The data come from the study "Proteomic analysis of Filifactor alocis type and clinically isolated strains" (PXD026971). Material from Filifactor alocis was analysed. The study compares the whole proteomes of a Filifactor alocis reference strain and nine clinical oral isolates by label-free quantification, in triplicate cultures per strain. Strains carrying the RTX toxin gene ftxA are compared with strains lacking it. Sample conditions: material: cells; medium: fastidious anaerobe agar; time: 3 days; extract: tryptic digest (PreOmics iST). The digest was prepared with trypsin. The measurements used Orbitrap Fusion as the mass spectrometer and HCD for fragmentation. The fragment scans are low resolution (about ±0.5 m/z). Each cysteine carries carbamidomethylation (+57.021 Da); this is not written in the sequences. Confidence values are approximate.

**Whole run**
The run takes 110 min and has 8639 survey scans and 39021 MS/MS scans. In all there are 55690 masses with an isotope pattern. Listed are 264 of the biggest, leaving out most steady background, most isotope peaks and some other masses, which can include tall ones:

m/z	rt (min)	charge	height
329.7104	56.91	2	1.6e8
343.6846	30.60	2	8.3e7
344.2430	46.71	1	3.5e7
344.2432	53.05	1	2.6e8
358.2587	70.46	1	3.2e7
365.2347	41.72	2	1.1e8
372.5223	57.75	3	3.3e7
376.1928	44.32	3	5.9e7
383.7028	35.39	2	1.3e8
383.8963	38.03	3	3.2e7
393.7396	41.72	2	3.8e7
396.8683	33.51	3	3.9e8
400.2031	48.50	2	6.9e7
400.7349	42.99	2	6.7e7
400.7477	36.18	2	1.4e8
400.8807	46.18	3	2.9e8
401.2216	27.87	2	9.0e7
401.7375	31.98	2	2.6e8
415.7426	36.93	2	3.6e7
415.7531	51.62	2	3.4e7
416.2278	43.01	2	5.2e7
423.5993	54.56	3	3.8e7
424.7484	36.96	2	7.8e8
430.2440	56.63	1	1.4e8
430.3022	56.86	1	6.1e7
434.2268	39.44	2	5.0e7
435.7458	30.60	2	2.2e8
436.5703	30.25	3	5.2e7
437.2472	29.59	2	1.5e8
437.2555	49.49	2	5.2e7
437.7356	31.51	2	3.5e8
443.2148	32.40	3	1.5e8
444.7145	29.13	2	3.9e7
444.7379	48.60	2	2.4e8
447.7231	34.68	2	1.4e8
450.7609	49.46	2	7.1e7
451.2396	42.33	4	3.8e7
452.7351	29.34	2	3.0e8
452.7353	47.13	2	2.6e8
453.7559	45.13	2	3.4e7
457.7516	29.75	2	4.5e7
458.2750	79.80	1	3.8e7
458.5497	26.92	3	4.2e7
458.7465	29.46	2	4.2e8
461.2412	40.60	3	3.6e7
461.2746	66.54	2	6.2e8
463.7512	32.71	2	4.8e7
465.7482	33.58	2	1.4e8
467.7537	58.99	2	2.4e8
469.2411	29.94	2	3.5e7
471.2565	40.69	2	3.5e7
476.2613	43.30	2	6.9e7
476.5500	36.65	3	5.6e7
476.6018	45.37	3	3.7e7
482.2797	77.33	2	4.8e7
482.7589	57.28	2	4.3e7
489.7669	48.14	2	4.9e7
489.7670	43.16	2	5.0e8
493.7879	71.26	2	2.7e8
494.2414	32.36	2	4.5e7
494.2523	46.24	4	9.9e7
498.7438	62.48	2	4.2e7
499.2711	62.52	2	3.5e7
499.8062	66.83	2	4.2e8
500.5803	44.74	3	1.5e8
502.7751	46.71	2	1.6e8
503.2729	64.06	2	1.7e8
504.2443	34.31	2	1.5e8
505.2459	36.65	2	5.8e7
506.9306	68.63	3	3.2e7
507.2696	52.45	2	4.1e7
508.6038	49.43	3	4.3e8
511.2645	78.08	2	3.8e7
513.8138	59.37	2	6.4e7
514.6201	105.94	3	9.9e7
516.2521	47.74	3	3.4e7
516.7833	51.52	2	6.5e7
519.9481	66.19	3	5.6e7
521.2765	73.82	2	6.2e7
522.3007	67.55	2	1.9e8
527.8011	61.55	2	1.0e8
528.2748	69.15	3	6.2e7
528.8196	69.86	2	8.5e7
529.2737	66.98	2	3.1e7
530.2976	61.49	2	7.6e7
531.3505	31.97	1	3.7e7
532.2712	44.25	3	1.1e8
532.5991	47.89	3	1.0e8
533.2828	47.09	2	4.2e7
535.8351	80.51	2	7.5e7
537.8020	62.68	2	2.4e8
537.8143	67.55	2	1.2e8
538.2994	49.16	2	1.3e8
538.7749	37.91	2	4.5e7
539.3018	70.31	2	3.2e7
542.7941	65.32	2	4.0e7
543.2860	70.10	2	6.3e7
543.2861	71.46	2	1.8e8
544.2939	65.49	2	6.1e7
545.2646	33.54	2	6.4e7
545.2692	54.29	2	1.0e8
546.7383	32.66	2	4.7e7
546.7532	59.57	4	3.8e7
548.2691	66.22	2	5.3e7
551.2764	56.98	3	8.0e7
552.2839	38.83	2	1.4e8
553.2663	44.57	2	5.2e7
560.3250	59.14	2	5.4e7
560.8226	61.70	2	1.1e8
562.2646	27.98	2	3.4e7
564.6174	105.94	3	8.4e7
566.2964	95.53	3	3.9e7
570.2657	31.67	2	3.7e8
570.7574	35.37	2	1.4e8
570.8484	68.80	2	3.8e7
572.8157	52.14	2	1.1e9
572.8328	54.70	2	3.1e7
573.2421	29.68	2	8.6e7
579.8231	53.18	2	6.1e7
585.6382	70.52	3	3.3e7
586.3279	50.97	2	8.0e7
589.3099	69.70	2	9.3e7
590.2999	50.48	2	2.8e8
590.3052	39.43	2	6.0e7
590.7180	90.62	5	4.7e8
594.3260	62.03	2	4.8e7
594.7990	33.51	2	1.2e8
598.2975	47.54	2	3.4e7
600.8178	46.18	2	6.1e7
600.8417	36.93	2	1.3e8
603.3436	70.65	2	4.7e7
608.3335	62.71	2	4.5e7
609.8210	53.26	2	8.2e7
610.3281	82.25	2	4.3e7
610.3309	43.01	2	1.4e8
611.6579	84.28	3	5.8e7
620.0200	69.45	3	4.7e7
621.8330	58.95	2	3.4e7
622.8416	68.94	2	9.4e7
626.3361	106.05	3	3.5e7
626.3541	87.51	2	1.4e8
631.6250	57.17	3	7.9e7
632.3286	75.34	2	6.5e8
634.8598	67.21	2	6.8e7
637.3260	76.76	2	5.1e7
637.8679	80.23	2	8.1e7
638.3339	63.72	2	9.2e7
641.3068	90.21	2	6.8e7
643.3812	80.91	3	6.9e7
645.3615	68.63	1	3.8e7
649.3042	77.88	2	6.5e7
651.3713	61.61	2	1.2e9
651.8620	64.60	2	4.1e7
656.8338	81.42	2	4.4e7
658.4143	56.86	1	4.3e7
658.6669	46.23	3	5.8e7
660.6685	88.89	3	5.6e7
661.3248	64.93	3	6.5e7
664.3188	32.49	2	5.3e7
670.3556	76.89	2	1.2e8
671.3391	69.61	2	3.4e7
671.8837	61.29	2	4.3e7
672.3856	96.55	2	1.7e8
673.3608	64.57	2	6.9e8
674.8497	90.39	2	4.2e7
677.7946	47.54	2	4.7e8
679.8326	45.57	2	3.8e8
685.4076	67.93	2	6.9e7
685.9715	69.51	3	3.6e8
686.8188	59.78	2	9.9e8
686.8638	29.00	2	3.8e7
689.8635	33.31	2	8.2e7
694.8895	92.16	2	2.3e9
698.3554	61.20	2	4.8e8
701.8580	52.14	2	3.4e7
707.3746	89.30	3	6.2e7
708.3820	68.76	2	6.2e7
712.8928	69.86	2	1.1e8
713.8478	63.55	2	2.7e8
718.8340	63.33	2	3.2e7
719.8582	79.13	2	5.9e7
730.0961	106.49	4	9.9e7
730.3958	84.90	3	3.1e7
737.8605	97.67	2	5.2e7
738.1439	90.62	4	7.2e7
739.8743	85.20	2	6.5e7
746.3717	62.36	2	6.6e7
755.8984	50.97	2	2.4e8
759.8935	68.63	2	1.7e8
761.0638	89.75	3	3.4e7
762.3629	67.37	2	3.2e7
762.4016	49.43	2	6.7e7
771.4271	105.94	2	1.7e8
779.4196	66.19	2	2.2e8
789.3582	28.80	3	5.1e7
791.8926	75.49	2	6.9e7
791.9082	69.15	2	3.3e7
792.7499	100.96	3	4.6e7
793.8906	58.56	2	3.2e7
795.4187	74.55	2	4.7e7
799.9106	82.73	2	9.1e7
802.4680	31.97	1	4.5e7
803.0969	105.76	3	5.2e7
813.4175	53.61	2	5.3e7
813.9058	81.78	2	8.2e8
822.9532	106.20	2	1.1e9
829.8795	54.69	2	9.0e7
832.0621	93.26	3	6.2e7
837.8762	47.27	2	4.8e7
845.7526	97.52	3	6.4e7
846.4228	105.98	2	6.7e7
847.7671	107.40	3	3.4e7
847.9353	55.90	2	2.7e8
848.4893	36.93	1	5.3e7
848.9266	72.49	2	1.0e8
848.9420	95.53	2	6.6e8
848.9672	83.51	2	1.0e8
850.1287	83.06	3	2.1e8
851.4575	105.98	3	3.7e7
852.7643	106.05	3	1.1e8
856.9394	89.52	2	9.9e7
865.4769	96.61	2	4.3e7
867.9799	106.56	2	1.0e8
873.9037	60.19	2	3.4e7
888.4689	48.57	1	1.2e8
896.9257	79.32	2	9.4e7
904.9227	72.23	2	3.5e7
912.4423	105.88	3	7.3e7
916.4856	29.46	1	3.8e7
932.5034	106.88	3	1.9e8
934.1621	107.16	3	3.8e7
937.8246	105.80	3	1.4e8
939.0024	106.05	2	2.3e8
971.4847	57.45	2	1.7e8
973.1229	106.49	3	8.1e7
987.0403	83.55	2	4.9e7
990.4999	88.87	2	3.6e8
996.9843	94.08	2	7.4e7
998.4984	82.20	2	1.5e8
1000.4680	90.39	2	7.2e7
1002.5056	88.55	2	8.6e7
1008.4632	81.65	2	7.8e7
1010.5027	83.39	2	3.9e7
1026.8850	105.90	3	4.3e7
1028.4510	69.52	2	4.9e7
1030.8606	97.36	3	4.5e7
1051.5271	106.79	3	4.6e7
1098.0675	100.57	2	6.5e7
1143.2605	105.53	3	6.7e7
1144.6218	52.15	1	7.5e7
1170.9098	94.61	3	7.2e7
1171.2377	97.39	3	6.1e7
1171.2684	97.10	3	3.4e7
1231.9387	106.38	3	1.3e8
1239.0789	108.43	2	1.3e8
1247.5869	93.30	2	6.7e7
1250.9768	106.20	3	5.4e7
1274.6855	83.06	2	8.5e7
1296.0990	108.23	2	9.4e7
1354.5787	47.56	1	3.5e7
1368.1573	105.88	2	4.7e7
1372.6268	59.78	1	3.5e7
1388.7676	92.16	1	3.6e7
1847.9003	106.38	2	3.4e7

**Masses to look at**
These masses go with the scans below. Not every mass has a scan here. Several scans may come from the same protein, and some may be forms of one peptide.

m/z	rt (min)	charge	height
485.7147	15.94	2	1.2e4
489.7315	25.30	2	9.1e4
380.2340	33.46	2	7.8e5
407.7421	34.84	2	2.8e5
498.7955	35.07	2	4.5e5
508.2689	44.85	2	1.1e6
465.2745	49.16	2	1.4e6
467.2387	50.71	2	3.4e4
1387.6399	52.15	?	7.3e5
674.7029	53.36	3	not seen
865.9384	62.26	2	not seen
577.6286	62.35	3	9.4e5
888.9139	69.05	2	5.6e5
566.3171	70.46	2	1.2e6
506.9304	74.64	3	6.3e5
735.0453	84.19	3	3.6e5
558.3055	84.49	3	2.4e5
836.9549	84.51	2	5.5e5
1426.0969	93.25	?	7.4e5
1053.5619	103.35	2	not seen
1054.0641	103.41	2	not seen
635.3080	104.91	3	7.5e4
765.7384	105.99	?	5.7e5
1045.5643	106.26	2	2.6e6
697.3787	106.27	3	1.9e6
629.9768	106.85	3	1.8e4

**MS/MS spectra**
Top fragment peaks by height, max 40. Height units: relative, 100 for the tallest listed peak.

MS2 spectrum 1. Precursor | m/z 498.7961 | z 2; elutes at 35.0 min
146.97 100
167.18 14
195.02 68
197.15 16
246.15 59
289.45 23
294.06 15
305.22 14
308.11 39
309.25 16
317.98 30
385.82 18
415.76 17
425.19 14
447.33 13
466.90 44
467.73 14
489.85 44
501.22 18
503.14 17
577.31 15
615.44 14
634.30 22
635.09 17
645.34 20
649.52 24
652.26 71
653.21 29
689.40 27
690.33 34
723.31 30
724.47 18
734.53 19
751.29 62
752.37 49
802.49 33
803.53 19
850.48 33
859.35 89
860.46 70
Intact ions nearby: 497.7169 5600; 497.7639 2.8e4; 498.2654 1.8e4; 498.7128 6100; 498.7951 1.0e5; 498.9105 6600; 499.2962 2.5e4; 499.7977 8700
Interpretation: HGISVTGVVK, probability 99%
From: Alanine racemase domain protein (HMPREF0389_00465, D6GSA8)
Fragment matches: 146.97 y1; 246.15 y2; 503.14 y5; 689.40 y7; 802.49 y8; 859.35 y9; 195.02 b2; 308.11 b3; 652.26 b7; 751.29 b8; 850.48 b9; 577.31 b6-H2O; 634.30 b7-H2O; 167.18 a2; 489.85 prec-H2O(2+); 653.21 b7 iso1; 803.53 y8 iso1

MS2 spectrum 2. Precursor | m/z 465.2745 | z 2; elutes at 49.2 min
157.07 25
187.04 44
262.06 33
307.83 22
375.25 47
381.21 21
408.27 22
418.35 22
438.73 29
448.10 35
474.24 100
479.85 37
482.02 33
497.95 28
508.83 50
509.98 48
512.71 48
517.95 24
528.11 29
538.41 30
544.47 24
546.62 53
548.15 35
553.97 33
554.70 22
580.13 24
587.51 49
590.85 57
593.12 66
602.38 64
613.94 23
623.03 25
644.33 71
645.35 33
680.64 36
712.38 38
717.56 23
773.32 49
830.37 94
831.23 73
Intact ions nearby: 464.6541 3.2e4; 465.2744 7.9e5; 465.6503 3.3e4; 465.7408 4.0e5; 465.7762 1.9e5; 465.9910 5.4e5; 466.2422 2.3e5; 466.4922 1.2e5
Interpretation: VGEGIVLSR, probability 99%
From: Alanine racemase domain protein (HMPREF0389_00465, D6GSA8)
Fragment matches: 262.06 y2; 375.25 y3; 474.24 y4; 587.51 y5; 644.33 y6; 773.32 y7; 830.37 y8; 157.07 b2; 645.35 y6 iso1

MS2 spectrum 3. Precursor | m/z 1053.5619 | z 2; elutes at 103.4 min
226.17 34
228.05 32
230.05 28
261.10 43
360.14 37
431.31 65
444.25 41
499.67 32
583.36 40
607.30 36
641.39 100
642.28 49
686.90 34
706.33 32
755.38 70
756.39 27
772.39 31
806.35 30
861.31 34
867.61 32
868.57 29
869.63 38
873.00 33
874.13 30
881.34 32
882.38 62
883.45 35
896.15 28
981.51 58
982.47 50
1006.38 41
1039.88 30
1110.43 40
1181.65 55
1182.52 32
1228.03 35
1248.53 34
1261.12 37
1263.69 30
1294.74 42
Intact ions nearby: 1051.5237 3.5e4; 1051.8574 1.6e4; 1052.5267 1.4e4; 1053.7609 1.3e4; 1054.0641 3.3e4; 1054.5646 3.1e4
Interpretation: GTLTYM(ox)ELAEILNPIAVNK, probability 99%
From: RNA polymerase sigma factor SigA (sigA, D6GS17)
Fragment matches: 261.10 y2; 360.14 y3; 431.31 y4; 641.39 y6; 755.38 y7; 981.51 y9; 1110.43 y10; 1181.65 y11; 1294.74 y12; 867.61 y15(2+); 642.28 y6 iso1; 756.39 y7 iso1; 1182.52 y11 iso1

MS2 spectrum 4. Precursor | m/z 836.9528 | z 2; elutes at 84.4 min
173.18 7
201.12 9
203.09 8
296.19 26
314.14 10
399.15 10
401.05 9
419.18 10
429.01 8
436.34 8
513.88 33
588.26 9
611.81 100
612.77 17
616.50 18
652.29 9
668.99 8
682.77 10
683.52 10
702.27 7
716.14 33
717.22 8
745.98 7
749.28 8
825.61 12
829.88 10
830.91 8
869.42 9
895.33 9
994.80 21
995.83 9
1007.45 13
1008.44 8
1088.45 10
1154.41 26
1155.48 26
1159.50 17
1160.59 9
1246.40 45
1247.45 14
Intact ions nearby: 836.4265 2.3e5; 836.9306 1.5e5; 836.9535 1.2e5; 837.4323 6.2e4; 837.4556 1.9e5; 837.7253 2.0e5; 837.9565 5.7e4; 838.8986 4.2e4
Interpretation: ISLLSAEEEIELAQK, probability 99%
From: RNA polymerase sigma factor SigA (sigA, D6GS17)
Fragment matches: 588.26 y5; 1088.45 y9; 1159.50 y10; 1246.40 y11; 201.12 b2; 314.14 b3; 296.19 b3-H2O; 173.18 a2; 399.15 a4; 1160.59 y10 iso1; 1247.45 y11 iso1

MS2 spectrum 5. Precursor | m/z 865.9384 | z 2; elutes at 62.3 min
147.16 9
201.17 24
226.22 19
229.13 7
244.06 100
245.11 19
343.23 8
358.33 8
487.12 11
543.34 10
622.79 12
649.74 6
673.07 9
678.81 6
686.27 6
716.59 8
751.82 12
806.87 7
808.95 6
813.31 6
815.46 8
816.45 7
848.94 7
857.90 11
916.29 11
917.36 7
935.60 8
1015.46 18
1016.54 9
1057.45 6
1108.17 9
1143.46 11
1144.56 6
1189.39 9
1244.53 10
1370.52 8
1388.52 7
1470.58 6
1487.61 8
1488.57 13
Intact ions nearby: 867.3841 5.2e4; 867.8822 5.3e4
Interpretation: DLEETKVEEDLSVPK, probability 99%
From: RNA polymerase sigma factor SigA (sigA, D6GS17)
Fragment matches: 147.16 y1; 244.06 y2; 343.23 y3; 543.34 y5; 916.29 y8; 1015.46 y9; 1143.46 y10; 1244.53 y11; 622.79 y11(2+); 751.82 y13(2+); 229.13 b2; 358.33 b3; 487.12 b4; 815.46 b7; 1388.52 b12; 1487.61 b13; 226.22 y2-H2O; 1370.52 b12-H2O; 1470.58 b13-NH3; 201.17 a2; 857.90 prec-NH3(2+); 917.36 y8 iso1; 1016.54 y9 iso1; 1144.56 y10 iso1

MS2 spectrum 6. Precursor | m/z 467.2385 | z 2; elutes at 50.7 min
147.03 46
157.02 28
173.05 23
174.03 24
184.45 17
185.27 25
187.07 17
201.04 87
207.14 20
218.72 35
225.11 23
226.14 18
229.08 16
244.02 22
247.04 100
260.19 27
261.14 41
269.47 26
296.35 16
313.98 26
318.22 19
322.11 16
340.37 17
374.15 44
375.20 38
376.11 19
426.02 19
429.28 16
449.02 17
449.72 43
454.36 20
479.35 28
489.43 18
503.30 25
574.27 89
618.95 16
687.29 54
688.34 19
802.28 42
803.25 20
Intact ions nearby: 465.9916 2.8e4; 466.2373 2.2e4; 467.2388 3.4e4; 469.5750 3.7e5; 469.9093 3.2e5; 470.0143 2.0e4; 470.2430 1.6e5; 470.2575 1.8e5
Interpretation: MDIAELNK, probability 99%
From: DNA 3'-5' helicase (HMPREF0389_00452, D6GS95)
Fragment matches: 147.03 y1; 261.14 y2; 374.15 y3; 503.30 y4; 574.27 y5; 687.29 y6; 802.28 y7; 247.04 b2; 244.02 y2-NH3; 229.08 b2-H2O; 688.34 y6 iso1; 803.25 y7 iso1

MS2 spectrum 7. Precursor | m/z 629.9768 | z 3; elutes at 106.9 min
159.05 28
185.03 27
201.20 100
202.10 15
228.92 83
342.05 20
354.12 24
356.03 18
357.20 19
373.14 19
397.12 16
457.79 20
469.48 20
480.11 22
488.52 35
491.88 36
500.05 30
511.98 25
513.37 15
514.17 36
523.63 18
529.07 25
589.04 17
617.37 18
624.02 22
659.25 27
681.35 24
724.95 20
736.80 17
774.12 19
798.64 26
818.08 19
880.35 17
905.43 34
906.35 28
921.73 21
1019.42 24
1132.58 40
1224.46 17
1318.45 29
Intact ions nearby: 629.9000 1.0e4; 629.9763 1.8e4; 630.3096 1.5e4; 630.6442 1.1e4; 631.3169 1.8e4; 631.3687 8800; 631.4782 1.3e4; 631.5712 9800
Interpretation: DLIDIWNIDMPFMHK, probability 90%
From: Alanine racemase domain protein (HMPREF0389_00465, D6GSA8)
Fragment matches: 659.25 y5; 905.43 y7; 1132.58 y9; 1318.45 y10; 774.12 y12(2+); 228.92 b2; 342.05 b3; 491.88 b8(2+); 397.12 y3-H2O; 201.20 a2; 624.02 prec-H2O(3+); 159.05 Imm-W

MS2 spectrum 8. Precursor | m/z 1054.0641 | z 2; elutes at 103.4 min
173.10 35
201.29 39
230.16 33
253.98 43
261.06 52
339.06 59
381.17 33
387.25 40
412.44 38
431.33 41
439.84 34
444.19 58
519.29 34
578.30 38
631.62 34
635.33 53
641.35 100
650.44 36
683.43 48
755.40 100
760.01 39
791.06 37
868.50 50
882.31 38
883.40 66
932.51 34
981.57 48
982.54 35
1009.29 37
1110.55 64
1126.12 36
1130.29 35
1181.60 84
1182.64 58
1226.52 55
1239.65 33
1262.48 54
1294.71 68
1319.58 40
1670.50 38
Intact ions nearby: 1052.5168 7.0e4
Interpretation: GTLTYM(ox)ELAEILNPIAVNK selected as M+1, probability 99%
From: RNA polymerase sigma factor SigA (sigA, D6GS17)
Fragment matches: 261.06 y2; 431.33 y4; 641.35 y6; 755.40 y7; 868.50 y8; 981.57 y9; 1110.55 y10; 1181.60 y11; 1294.71 y12; 982.54 y9 iso1; 1182.64 y11 iso1

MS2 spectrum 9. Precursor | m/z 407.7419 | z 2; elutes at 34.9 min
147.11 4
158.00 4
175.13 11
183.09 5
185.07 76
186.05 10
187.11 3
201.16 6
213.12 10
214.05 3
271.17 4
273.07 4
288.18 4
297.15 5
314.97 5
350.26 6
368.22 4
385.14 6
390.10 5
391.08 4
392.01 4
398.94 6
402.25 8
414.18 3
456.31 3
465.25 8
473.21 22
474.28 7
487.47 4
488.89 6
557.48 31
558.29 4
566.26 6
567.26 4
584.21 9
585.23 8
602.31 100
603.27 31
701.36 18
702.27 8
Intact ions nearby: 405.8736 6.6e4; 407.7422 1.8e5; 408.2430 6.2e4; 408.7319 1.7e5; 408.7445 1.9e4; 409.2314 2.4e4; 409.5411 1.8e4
Interpretation: LVEANLR, probability 99%
From: RNA polymerase sigma factor SigA (sigA, D6GS17)
Fragment matches: 175.13 y1; 288.18 y2; 402.25 y3; 473.21 y4; 602.31 y5; 701.36 y6; 213.12 b2; 158.00 y1-NH3; 271.17 y2-NH3; 456.31 y4-NH3; 584.21 y5-H2O; 185.07 a2; 474.28 y4 iso1; 603.27 y5 iso1; 702.27 y6 iso1

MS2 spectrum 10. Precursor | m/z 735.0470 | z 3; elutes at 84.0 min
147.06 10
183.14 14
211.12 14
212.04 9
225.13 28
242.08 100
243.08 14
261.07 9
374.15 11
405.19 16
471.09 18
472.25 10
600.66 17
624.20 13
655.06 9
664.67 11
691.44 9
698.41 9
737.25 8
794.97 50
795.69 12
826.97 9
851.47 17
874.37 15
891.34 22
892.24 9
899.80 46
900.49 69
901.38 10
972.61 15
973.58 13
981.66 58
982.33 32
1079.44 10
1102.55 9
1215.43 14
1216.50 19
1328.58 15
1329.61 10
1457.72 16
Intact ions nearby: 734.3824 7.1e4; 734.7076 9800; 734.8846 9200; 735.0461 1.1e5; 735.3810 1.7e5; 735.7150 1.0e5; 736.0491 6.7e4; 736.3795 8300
Interpretation: IQYPIMEINLNHLYENAK, probability 99%
From: Alanine racemase domain protein (HMPREF0389_00465, D6GSA8)
Fragment matches: 147.06 y1; 624.20 y5; 737.25 y6; 874.37 y7; 1328.58 y11; 664.67 y11(2+); 1457.72 y12; 794.97 y13(2+); 851.47 y14(2+); 899.80 y15(2+); 981.66 y16(2+); 242.08 b2; 405.19 b3; 1102.55 b9; 972.61 y16-H2O(2+); 225.13 b2-NH3; 891.34 y15-NH3(2+) or y15-H2O(2+); 1215.43 y10 or b10

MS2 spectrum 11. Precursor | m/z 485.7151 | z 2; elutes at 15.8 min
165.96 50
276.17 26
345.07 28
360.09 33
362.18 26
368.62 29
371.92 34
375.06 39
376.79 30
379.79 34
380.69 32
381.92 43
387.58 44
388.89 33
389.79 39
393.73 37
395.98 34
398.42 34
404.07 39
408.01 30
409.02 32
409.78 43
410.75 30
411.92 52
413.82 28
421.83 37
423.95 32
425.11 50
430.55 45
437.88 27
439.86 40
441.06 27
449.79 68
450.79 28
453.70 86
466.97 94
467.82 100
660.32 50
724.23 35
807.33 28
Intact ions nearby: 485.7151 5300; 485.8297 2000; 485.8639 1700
Interpretation: VM(ox)DM(ox)SVEK, probability 40% or something unlisted, probability 60%
From: RNA polymerase sigma factor SigA (sigA, D6GS17), if the peptide is right
Fragment matches: 276.17 y2; 375.06 y3; 724.23 y6; 362.18 b3; 345.07 b3-NH3

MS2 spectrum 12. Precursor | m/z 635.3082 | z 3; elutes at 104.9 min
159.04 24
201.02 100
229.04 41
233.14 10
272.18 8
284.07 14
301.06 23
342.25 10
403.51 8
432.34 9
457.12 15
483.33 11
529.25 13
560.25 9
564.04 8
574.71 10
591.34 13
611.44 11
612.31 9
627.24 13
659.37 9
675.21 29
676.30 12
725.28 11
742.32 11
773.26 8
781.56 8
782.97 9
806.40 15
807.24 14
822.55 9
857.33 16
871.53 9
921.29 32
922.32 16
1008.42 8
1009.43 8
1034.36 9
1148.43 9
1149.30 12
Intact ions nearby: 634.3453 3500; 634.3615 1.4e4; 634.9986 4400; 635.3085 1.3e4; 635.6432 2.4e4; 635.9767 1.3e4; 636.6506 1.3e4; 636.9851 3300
Against scan 7, the neutral mass is about 15.99 Da heavier. Recurring here: scan 7's b2 and b3. Moved by the same mass: that scan's y5 to 675.21, y7 to 921.29, y9 to 1148.43.
Interpretation: DLIDIWNIDMPFM(ox)HK, probability 80% or DLIDIWNIDM(ox)PFMHK, probability 15%
From: Alanine racemase domain protein (HMPREF0389_00465, D6GSA8)
Fragment matches (first sequence): 284.07 y2; 675.21 y5; 806.40 y6; 403.51 y6(2+); 921.29 y7; 1034.36 y8; 1148.43 y9; 574.71 y9(2+); 781.56 y12(2+); 229.04 b2; 342.25 b3; 457.12 b4; 560.25 y4-H2O; 201.02 a2; 483.33 b8-H2O(2+) or y11(3+); 159.04 Imm-W; 676.30 y5 iso1; 922.32 y7 iso1

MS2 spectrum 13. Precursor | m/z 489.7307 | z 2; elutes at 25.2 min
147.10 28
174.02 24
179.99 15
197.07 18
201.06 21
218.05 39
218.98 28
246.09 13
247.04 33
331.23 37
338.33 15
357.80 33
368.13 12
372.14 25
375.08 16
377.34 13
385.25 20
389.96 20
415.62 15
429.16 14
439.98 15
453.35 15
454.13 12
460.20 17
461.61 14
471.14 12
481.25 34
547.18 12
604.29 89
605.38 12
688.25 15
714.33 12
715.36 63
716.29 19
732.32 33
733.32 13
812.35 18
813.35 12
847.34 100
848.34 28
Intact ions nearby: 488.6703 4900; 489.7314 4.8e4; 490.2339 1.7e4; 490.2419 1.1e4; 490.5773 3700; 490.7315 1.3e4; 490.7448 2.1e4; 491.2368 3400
Interpretation: MDQGSELAK, probability 99%
From: RNA polymerase sigma factor SigA (sigA, D6GS17)
Fragment matches: 147.10 y1; 218.05 y2; 331.23 y3; 460.20 y4; 547.18 y5; 604.29 y6; 732.32 y7; 847.34 y8; 247.04 b2; 375.08 b3; 201.06 y2-NH3; 714.33 y7-H2O; 715.36 y7-NH3; 357.80 y7-H2O(2+); 605.38 y6 iso1; 716.29 y7-NH3 iso1; 733.32 y7 iso1; 848.34 y8 iso1

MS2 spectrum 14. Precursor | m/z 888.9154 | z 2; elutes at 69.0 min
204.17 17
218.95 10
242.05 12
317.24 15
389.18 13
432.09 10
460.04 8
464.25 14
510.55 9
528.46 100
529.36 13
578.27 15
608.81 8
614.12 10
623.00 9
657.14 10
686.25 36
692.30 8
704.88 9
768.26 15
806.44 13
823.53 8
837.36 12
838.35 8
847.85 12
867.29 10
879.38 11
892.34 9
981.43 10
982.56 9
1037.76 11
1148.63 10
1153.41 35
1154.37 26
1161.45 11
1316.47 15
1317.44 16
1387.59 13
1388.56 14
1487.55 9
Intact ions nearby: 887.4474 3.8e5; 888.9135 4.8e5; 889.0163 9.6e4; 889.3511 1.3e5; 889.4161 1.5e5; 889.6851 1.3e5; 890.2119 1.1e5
Interpretation: no confident match

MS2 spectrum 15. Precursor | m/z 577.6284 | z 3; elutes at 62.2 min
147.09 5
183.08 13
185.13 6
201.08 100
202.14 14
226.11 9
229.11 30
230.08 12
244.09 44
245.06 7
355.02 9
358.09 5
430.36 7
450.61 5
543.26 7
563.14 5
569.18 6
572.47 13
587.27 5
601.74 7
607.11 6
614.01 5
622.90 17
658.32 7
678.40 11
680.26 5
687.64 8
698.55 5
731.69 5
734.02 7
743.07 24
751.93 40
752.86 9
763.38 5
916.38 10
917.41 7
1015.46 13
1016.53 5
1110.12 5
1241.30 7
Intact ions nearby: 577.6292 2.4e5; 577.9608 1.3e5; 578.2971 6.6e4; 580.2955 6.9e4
Same neutral mass as scan 5, at another charge and at about the same time. The peaks in common include scan 5's b3, y1, y2, y5, y8, y9, y11(2+) and y13(2+).
Interpretation: DLEETKVEEDLSVPK, probability 99%
From: RNA polymerase sigma factor SigA (sigA, D6GS17)
Fragment matches: 147.09 y1; 244.09 y2; 543.26 y5; 658.32 y6; 916.38 y8; 1015.46 y9; 572.47 y10(2+); 622.90 y11(2+); 751.93 y13(2+); 229.11 b2; 358.09 b3; 226.11 y2-H2O; 678.40 y12-H2O(2+); 743.07 y13-H2O(2+); 201.08 a2; 917.41 y8 iso1; 1016.53 y9 iso1

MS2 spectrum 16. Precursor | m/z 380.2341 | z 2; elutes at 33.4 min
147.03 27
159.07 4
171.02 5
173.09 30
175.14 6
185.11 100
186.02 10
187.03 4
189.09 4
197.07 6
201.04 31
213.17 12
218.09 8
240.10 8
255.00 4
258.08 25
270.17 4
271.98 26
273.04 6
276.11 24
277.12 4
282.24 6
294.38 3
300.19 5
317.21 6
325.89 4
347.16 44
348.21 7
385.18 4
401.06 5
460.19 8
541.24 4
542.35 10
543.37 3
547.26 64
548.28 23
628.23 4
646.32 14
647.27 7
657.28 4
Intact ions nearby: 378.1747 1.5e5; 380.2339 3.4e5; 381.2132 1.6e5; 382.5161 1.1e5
Interpretation: LVSIAEK, probability 99%
From: Alanine racemase domain protein (HMPREF0389_00465, D6GSA8)
Fragment matches: 147.03 y1; 276.11 y2; 347.16 y3; 460.19 y4; 547.26 y5; 646.32 y6; 213.17 b2; 300.19 b3; 258.08 y2-H2O; 628.23 y6-H2O; 282.24 b3-H2O; 185.11 a2; 548.28 y5 iso1; 647.27 y6 iso1

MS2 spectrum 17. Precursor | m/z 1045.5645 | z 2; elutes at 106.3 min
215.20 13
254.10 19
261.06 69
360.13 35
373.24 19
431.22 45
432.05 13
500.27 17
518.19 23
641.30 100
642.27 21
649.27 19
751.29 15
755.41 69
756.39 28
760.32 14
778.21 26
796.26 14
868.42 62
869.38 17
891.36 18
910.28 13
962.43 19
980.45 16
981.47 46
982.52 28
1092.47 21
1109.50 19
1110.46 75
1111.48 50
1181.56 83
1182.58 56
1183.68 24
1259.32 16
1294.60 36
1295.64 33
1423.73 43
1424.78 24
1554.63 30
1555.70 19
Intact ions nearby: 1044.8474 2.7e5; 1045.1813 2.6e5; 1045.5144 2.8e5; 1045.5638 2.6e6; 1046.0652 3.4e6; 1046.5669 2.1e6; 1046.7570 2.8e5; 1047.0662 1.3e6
Relative to scan 3, this peptide measures about 15.99 Da lighter. Recurring here: scan 3's y3, y4, y6, y7, y9, y10, y11 and y12.
Interpretation: GTLTYMELAEILNPIAVNK, probability 99%
From: RNA polymerase sigma factor SigA (sigA, D6GS17)
Fragment matches: 261.06 y2; 360.13 y3; 431.22 y4; 641.30 y6; 755.41 y7; 868.42 y8; 981.47 y9; 1110.46 y10; 1181.56 y11; 1294.60 y12; 1423.73 y13; 1554.63 y14; 910.28 y16(2+); 373.24 b4; 796.26 b7; 980.45 b9; 1109.50 b10; 254.10 b3-H2O; 518.19 b5-H2O; 649.27 b6-H2O; 778.21 b7-H2O; 891.36 b8-H2O; 962.43 b9-H2O; 432.05 y4 iso1; 642.27 y6 iso1; 756.39 y7 iso1; 869.38 y8 iso1; 982.52 y9 iso1; 1111.48 y10 iso1; 1182.58 y11 iso1; 1295.64 y12 iso1; 1424.78 y13 iso1; 1555.70 y14 iso1

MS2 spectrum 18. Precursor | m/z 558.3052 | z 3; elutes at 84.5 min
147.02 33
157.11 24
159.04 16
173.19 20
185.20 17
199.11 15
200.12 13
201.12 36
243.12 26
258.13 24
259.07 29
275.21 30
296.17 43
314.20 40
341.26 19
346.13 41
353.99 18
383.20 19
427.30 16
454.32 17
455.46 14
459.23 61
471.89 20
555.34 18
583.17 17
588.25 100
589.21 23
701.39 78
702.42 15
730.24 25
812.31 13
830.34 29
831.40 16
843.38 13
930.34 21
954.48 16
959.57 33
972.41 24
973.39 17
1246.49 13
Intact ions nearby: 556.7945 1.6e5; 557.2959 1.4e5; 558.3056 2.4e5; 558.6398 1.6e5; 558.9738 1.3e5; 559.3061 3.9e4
Same neutral mass as scan 4, at another charge and at about the same time. Recurring here: that scan's b2, b3, y5 and y11.
Interpretation: ISLLSAEEEIELAQK, probability 99%
From: RNA polymerase sigma factor SigA (sigA, D6GS17)
Fragment matches: 147.02 y1; 275.21 y2; 346.13 y3; 459.23 y4; 588.25 y5; 701.39 y6; 830.34 y7; 959.57 y8; 1246.49 y11; 201.12 b2; 314.20 b3; 427.30 b4; 843.38 b8; 972.41 b9; 258.13 y2-NH3; 296.17 b3-H2O; 589.21 y5 iso1; 702.42 y6 iso1; 831.40 y7 iso1; 973.39 b9 iso1

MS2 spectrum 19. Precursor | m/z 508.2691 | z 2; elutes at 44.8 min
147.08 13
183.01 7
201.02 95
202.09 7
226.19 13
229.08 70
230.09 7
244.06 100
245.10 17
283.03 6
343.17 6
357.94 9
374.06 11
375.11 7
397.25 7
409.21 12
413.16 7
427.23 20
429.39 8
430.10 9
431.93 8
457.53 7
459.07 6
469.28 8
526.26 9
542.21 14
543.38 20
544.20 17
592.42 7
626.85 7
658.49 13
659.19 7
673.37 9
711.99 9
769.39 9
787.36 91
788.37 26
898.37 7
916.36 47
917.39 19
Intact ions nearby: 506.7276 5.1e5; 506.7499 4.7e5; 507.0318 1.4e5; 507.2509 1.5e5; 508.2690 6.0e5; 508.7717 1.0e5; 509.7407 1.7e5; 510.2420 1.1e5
Relative to scan 5, this peptide measures about 715.34 Da lighter. Recurring here: that scan's y1, y2, y3, y5 and y8. Shifted by that mass: scan 5's b12 to 673.37 (b6 here).
Interpretation: VEEDLSVPK, probability 99%
From: RNA polymerase sigma factor SigA (sigA, D6GS17)
Fragment matches: 147.08 y1; 244.06 y2; 343.17 y3; 430.10 y4; 543.38 y5; 658.49 y6; 787.36 y7; 916.36 y8; 229.08 b2; 357.94 b3; 673.37 b6; 226.19 y2-H2O; 413.16 y4-NH3; 526.26 y5-NH3; 769.39 y7-H2O; 898.37 y8-H2O; 201.02 a2; 788.37 y7 iso1; 917.39 y8 iso1

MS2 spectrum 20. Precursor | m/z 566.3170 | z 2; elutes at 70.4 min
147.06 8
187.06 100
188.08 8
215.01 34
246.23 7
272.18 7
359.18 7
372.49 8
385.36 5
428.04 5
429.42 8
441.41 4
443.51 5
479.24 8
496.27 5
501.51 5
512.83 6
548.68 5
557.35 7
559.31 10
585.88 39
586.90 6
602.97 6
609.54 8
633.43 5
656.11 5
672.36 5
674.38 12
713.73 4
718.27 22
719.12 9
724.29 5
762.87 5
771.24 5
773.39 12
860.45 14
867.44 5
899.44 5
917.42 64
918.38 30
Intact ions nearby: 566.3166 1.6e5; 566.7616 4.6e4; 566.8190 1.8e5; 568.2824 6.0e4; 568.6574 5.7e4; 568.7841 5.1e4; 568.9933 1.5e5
Interpretation: DVGSVDSLIVK, probability 99%
From: Alanine racemase domain protein (HMPREF0389_00465, D6GSA8)
Fragment matches: 147.06 y1; 246.23 y2; 559.31 y5; 674.38 y6; 773.39 y7; 860.45 y8; 917.42 y9; 215.01 b2; 272.18 b3; 899.44 y9-H2O; 187.06 a2; 557.35 prec-H2O(2+); 918.38 y9 iso1

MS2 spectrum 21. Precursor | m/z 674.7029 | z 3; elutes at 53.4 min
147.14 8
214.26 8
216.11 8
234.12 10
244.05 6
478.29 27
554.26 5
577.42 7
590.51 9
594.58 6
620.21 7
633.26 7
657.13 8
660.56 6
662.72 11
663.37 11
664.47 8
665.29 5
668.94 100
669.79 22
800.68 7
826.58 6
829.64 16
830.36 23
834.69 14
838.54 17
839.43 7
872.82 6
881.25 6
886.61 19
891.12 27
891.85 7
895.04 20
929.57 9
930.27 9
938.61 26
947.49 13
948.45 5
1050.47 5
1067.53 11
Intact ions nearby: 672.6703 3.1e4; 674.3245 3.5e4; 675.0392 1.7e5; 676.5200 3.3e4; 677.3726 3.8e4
Interpretation: QLLQELGREPRPEEISK, probability 95%
From: RNA polymerase sigma factor SigA (sigA, D6GS17)
Fragment matches: 147.14 y1; 234.12 y2; 478.29 y8(2+); 834.69 y14(2+); 891.12 y15(2+); 947.49 y16(2+); 1067.53 b9; 838.54 b14(2+); 895.04 b15(2+); 216.11 y2-H2O; 1050.47 b9-NH3; 829.64 b14-H2O(2+); 929.57 b16-H2O(2+); 214.26 a2; 938.61 b8 or b16(2+); 668.94 prec-H2O(3+)

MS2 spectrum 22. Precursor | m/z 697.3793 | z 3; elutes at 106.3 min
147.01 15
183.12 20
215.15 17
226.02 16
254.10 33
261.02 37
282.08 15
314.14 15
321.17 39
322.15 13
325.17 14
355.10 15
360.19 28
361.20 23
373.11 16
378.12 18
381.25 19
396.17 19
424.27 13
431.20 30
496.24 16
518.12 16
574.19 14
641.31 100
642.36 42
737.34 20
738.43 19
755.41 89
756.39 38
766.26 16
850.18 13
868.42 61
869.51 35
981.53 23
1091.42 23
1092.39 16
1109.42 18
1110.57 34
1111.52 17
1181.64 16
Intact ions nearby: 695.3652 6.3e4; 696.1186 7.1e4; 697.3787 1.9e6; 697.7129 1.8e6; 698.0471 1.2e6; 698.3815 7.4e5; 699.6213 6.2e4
Same neutral mass as scan 17, in a different charge state and at about the same time. Shared peaks include scan 17's y3, y4, y6, y7, y8, y9, y10 and y11.
Interpretation: GTLTYMELAEILNPIAVNK, probability 99%
From: RNA polymerase sigma factor SigA (sigA, D6GS17)
Fragment matches: 147.01 y1; 261.02 y2; 360.19 y3; 431.20 y4; 641.31 y6; 321.17 y6(2+); 755.41 y7; 378.12 y7(2+); 868.42 y8; 981.53 y9; 1110.57 y10; 1181.64 y11; 373.11 b4; 1109.42 b10; 737.34 y7-H2O; 254.10 b3-H2O; 355.10 b4-H2O; 518.12 b5-H2O; 1091.42 b10-H2O; 642.36 y6 iso1; 756.39 y7 iso1; 869.51 y8 iso1; 1092.39 b10-H2O iso1; 1111.52 y10 iso1

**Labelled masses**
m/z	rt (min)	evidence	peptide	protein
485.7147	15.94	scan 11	VM(ox)DM(ox)SVEK (only a guess)	sigA, if the peptide is right
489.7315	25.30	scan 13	MDQGSELAK	sigA
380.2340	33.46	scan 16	LVSIAEK	Alanine racemase domain protein (D6GSA8)
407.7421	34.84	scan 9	LVEANLR	sigA
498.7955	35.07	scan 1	HGISVTGVVK	Alanine racemase domain protein (D6GSA8)
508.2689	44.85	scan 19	VEEDLSVPK	sigA
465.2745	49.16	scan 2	VGEGIVLSR	Alanine racemase domain protein (D6GSA8)
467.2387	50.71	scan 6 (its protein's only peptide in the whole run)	MDIAELNK	DNA 3'-5' helicase (D6GS95) (rests on one peptide)
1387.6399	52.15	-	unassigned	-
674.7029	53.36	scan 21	QLLQELGREPRPEEISK	sigA
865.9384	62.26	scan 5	DLEETKVEEDLSVPK	sigA
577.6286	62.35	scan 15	DLEETKVEEDLSVPK	sigA
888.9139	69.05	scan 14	unassigned	-
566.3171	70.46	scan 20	DVGSVDSLIVK	Alanine racemase domain protein (D6GSA8)
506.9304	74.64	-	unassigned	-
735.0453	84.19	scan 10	IQYPIMEINLNHLYENAK	Alanine racemase domain protein (D6GSA8)
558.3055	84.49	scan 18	ISLLSAEEEIELAQK	sigA
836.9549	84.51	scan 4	ISLLSAEEEIELAQK	sigA
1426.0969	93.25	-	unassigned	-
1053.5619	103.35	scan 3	GTLTYM(ox)ELAEILNPIAVNK	sigA
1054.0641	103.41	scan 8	GTLTYM(ox)ELAEILNPIAVNK selected as M+1	sigA
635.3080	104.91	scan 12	DLIDIWNIDMPFM(ox)HK (site uncertain)	Alanine racemase domain protein (D6GSA8)
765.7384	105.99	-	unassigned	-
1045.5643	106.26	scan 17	GTLTYMELAEILNPIAVNK	sigA
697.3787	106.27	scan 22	GTLTYMELAEILNPIAVNK	sigA
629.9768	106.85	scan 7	DLIDIWNIDMPFMHK	Alanine racemase domain protein (D6GSA8)

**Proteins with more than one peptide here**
- Scans 1, 2, 7, 10, 12, 16 and 20: 6 peptides of Alanine racemase domain protein (HMPREF0389_00465, D6GSA8). These scans cover residues 5-22, 31-40, 187-193, 230-253 and 304-314 of its 370 residues.
- Scans 3, 4, 5, 8, 9, 13, 15, 17, 18, 19, 21 and 22: 7 peptides of RNA polymerase sigma factor SigA (sigA, D6GS17). These scans cover residues 21-39, 81-95, 113-136, 139-145 and 229-245 of its 372 residues. Scan 11 may belong here too.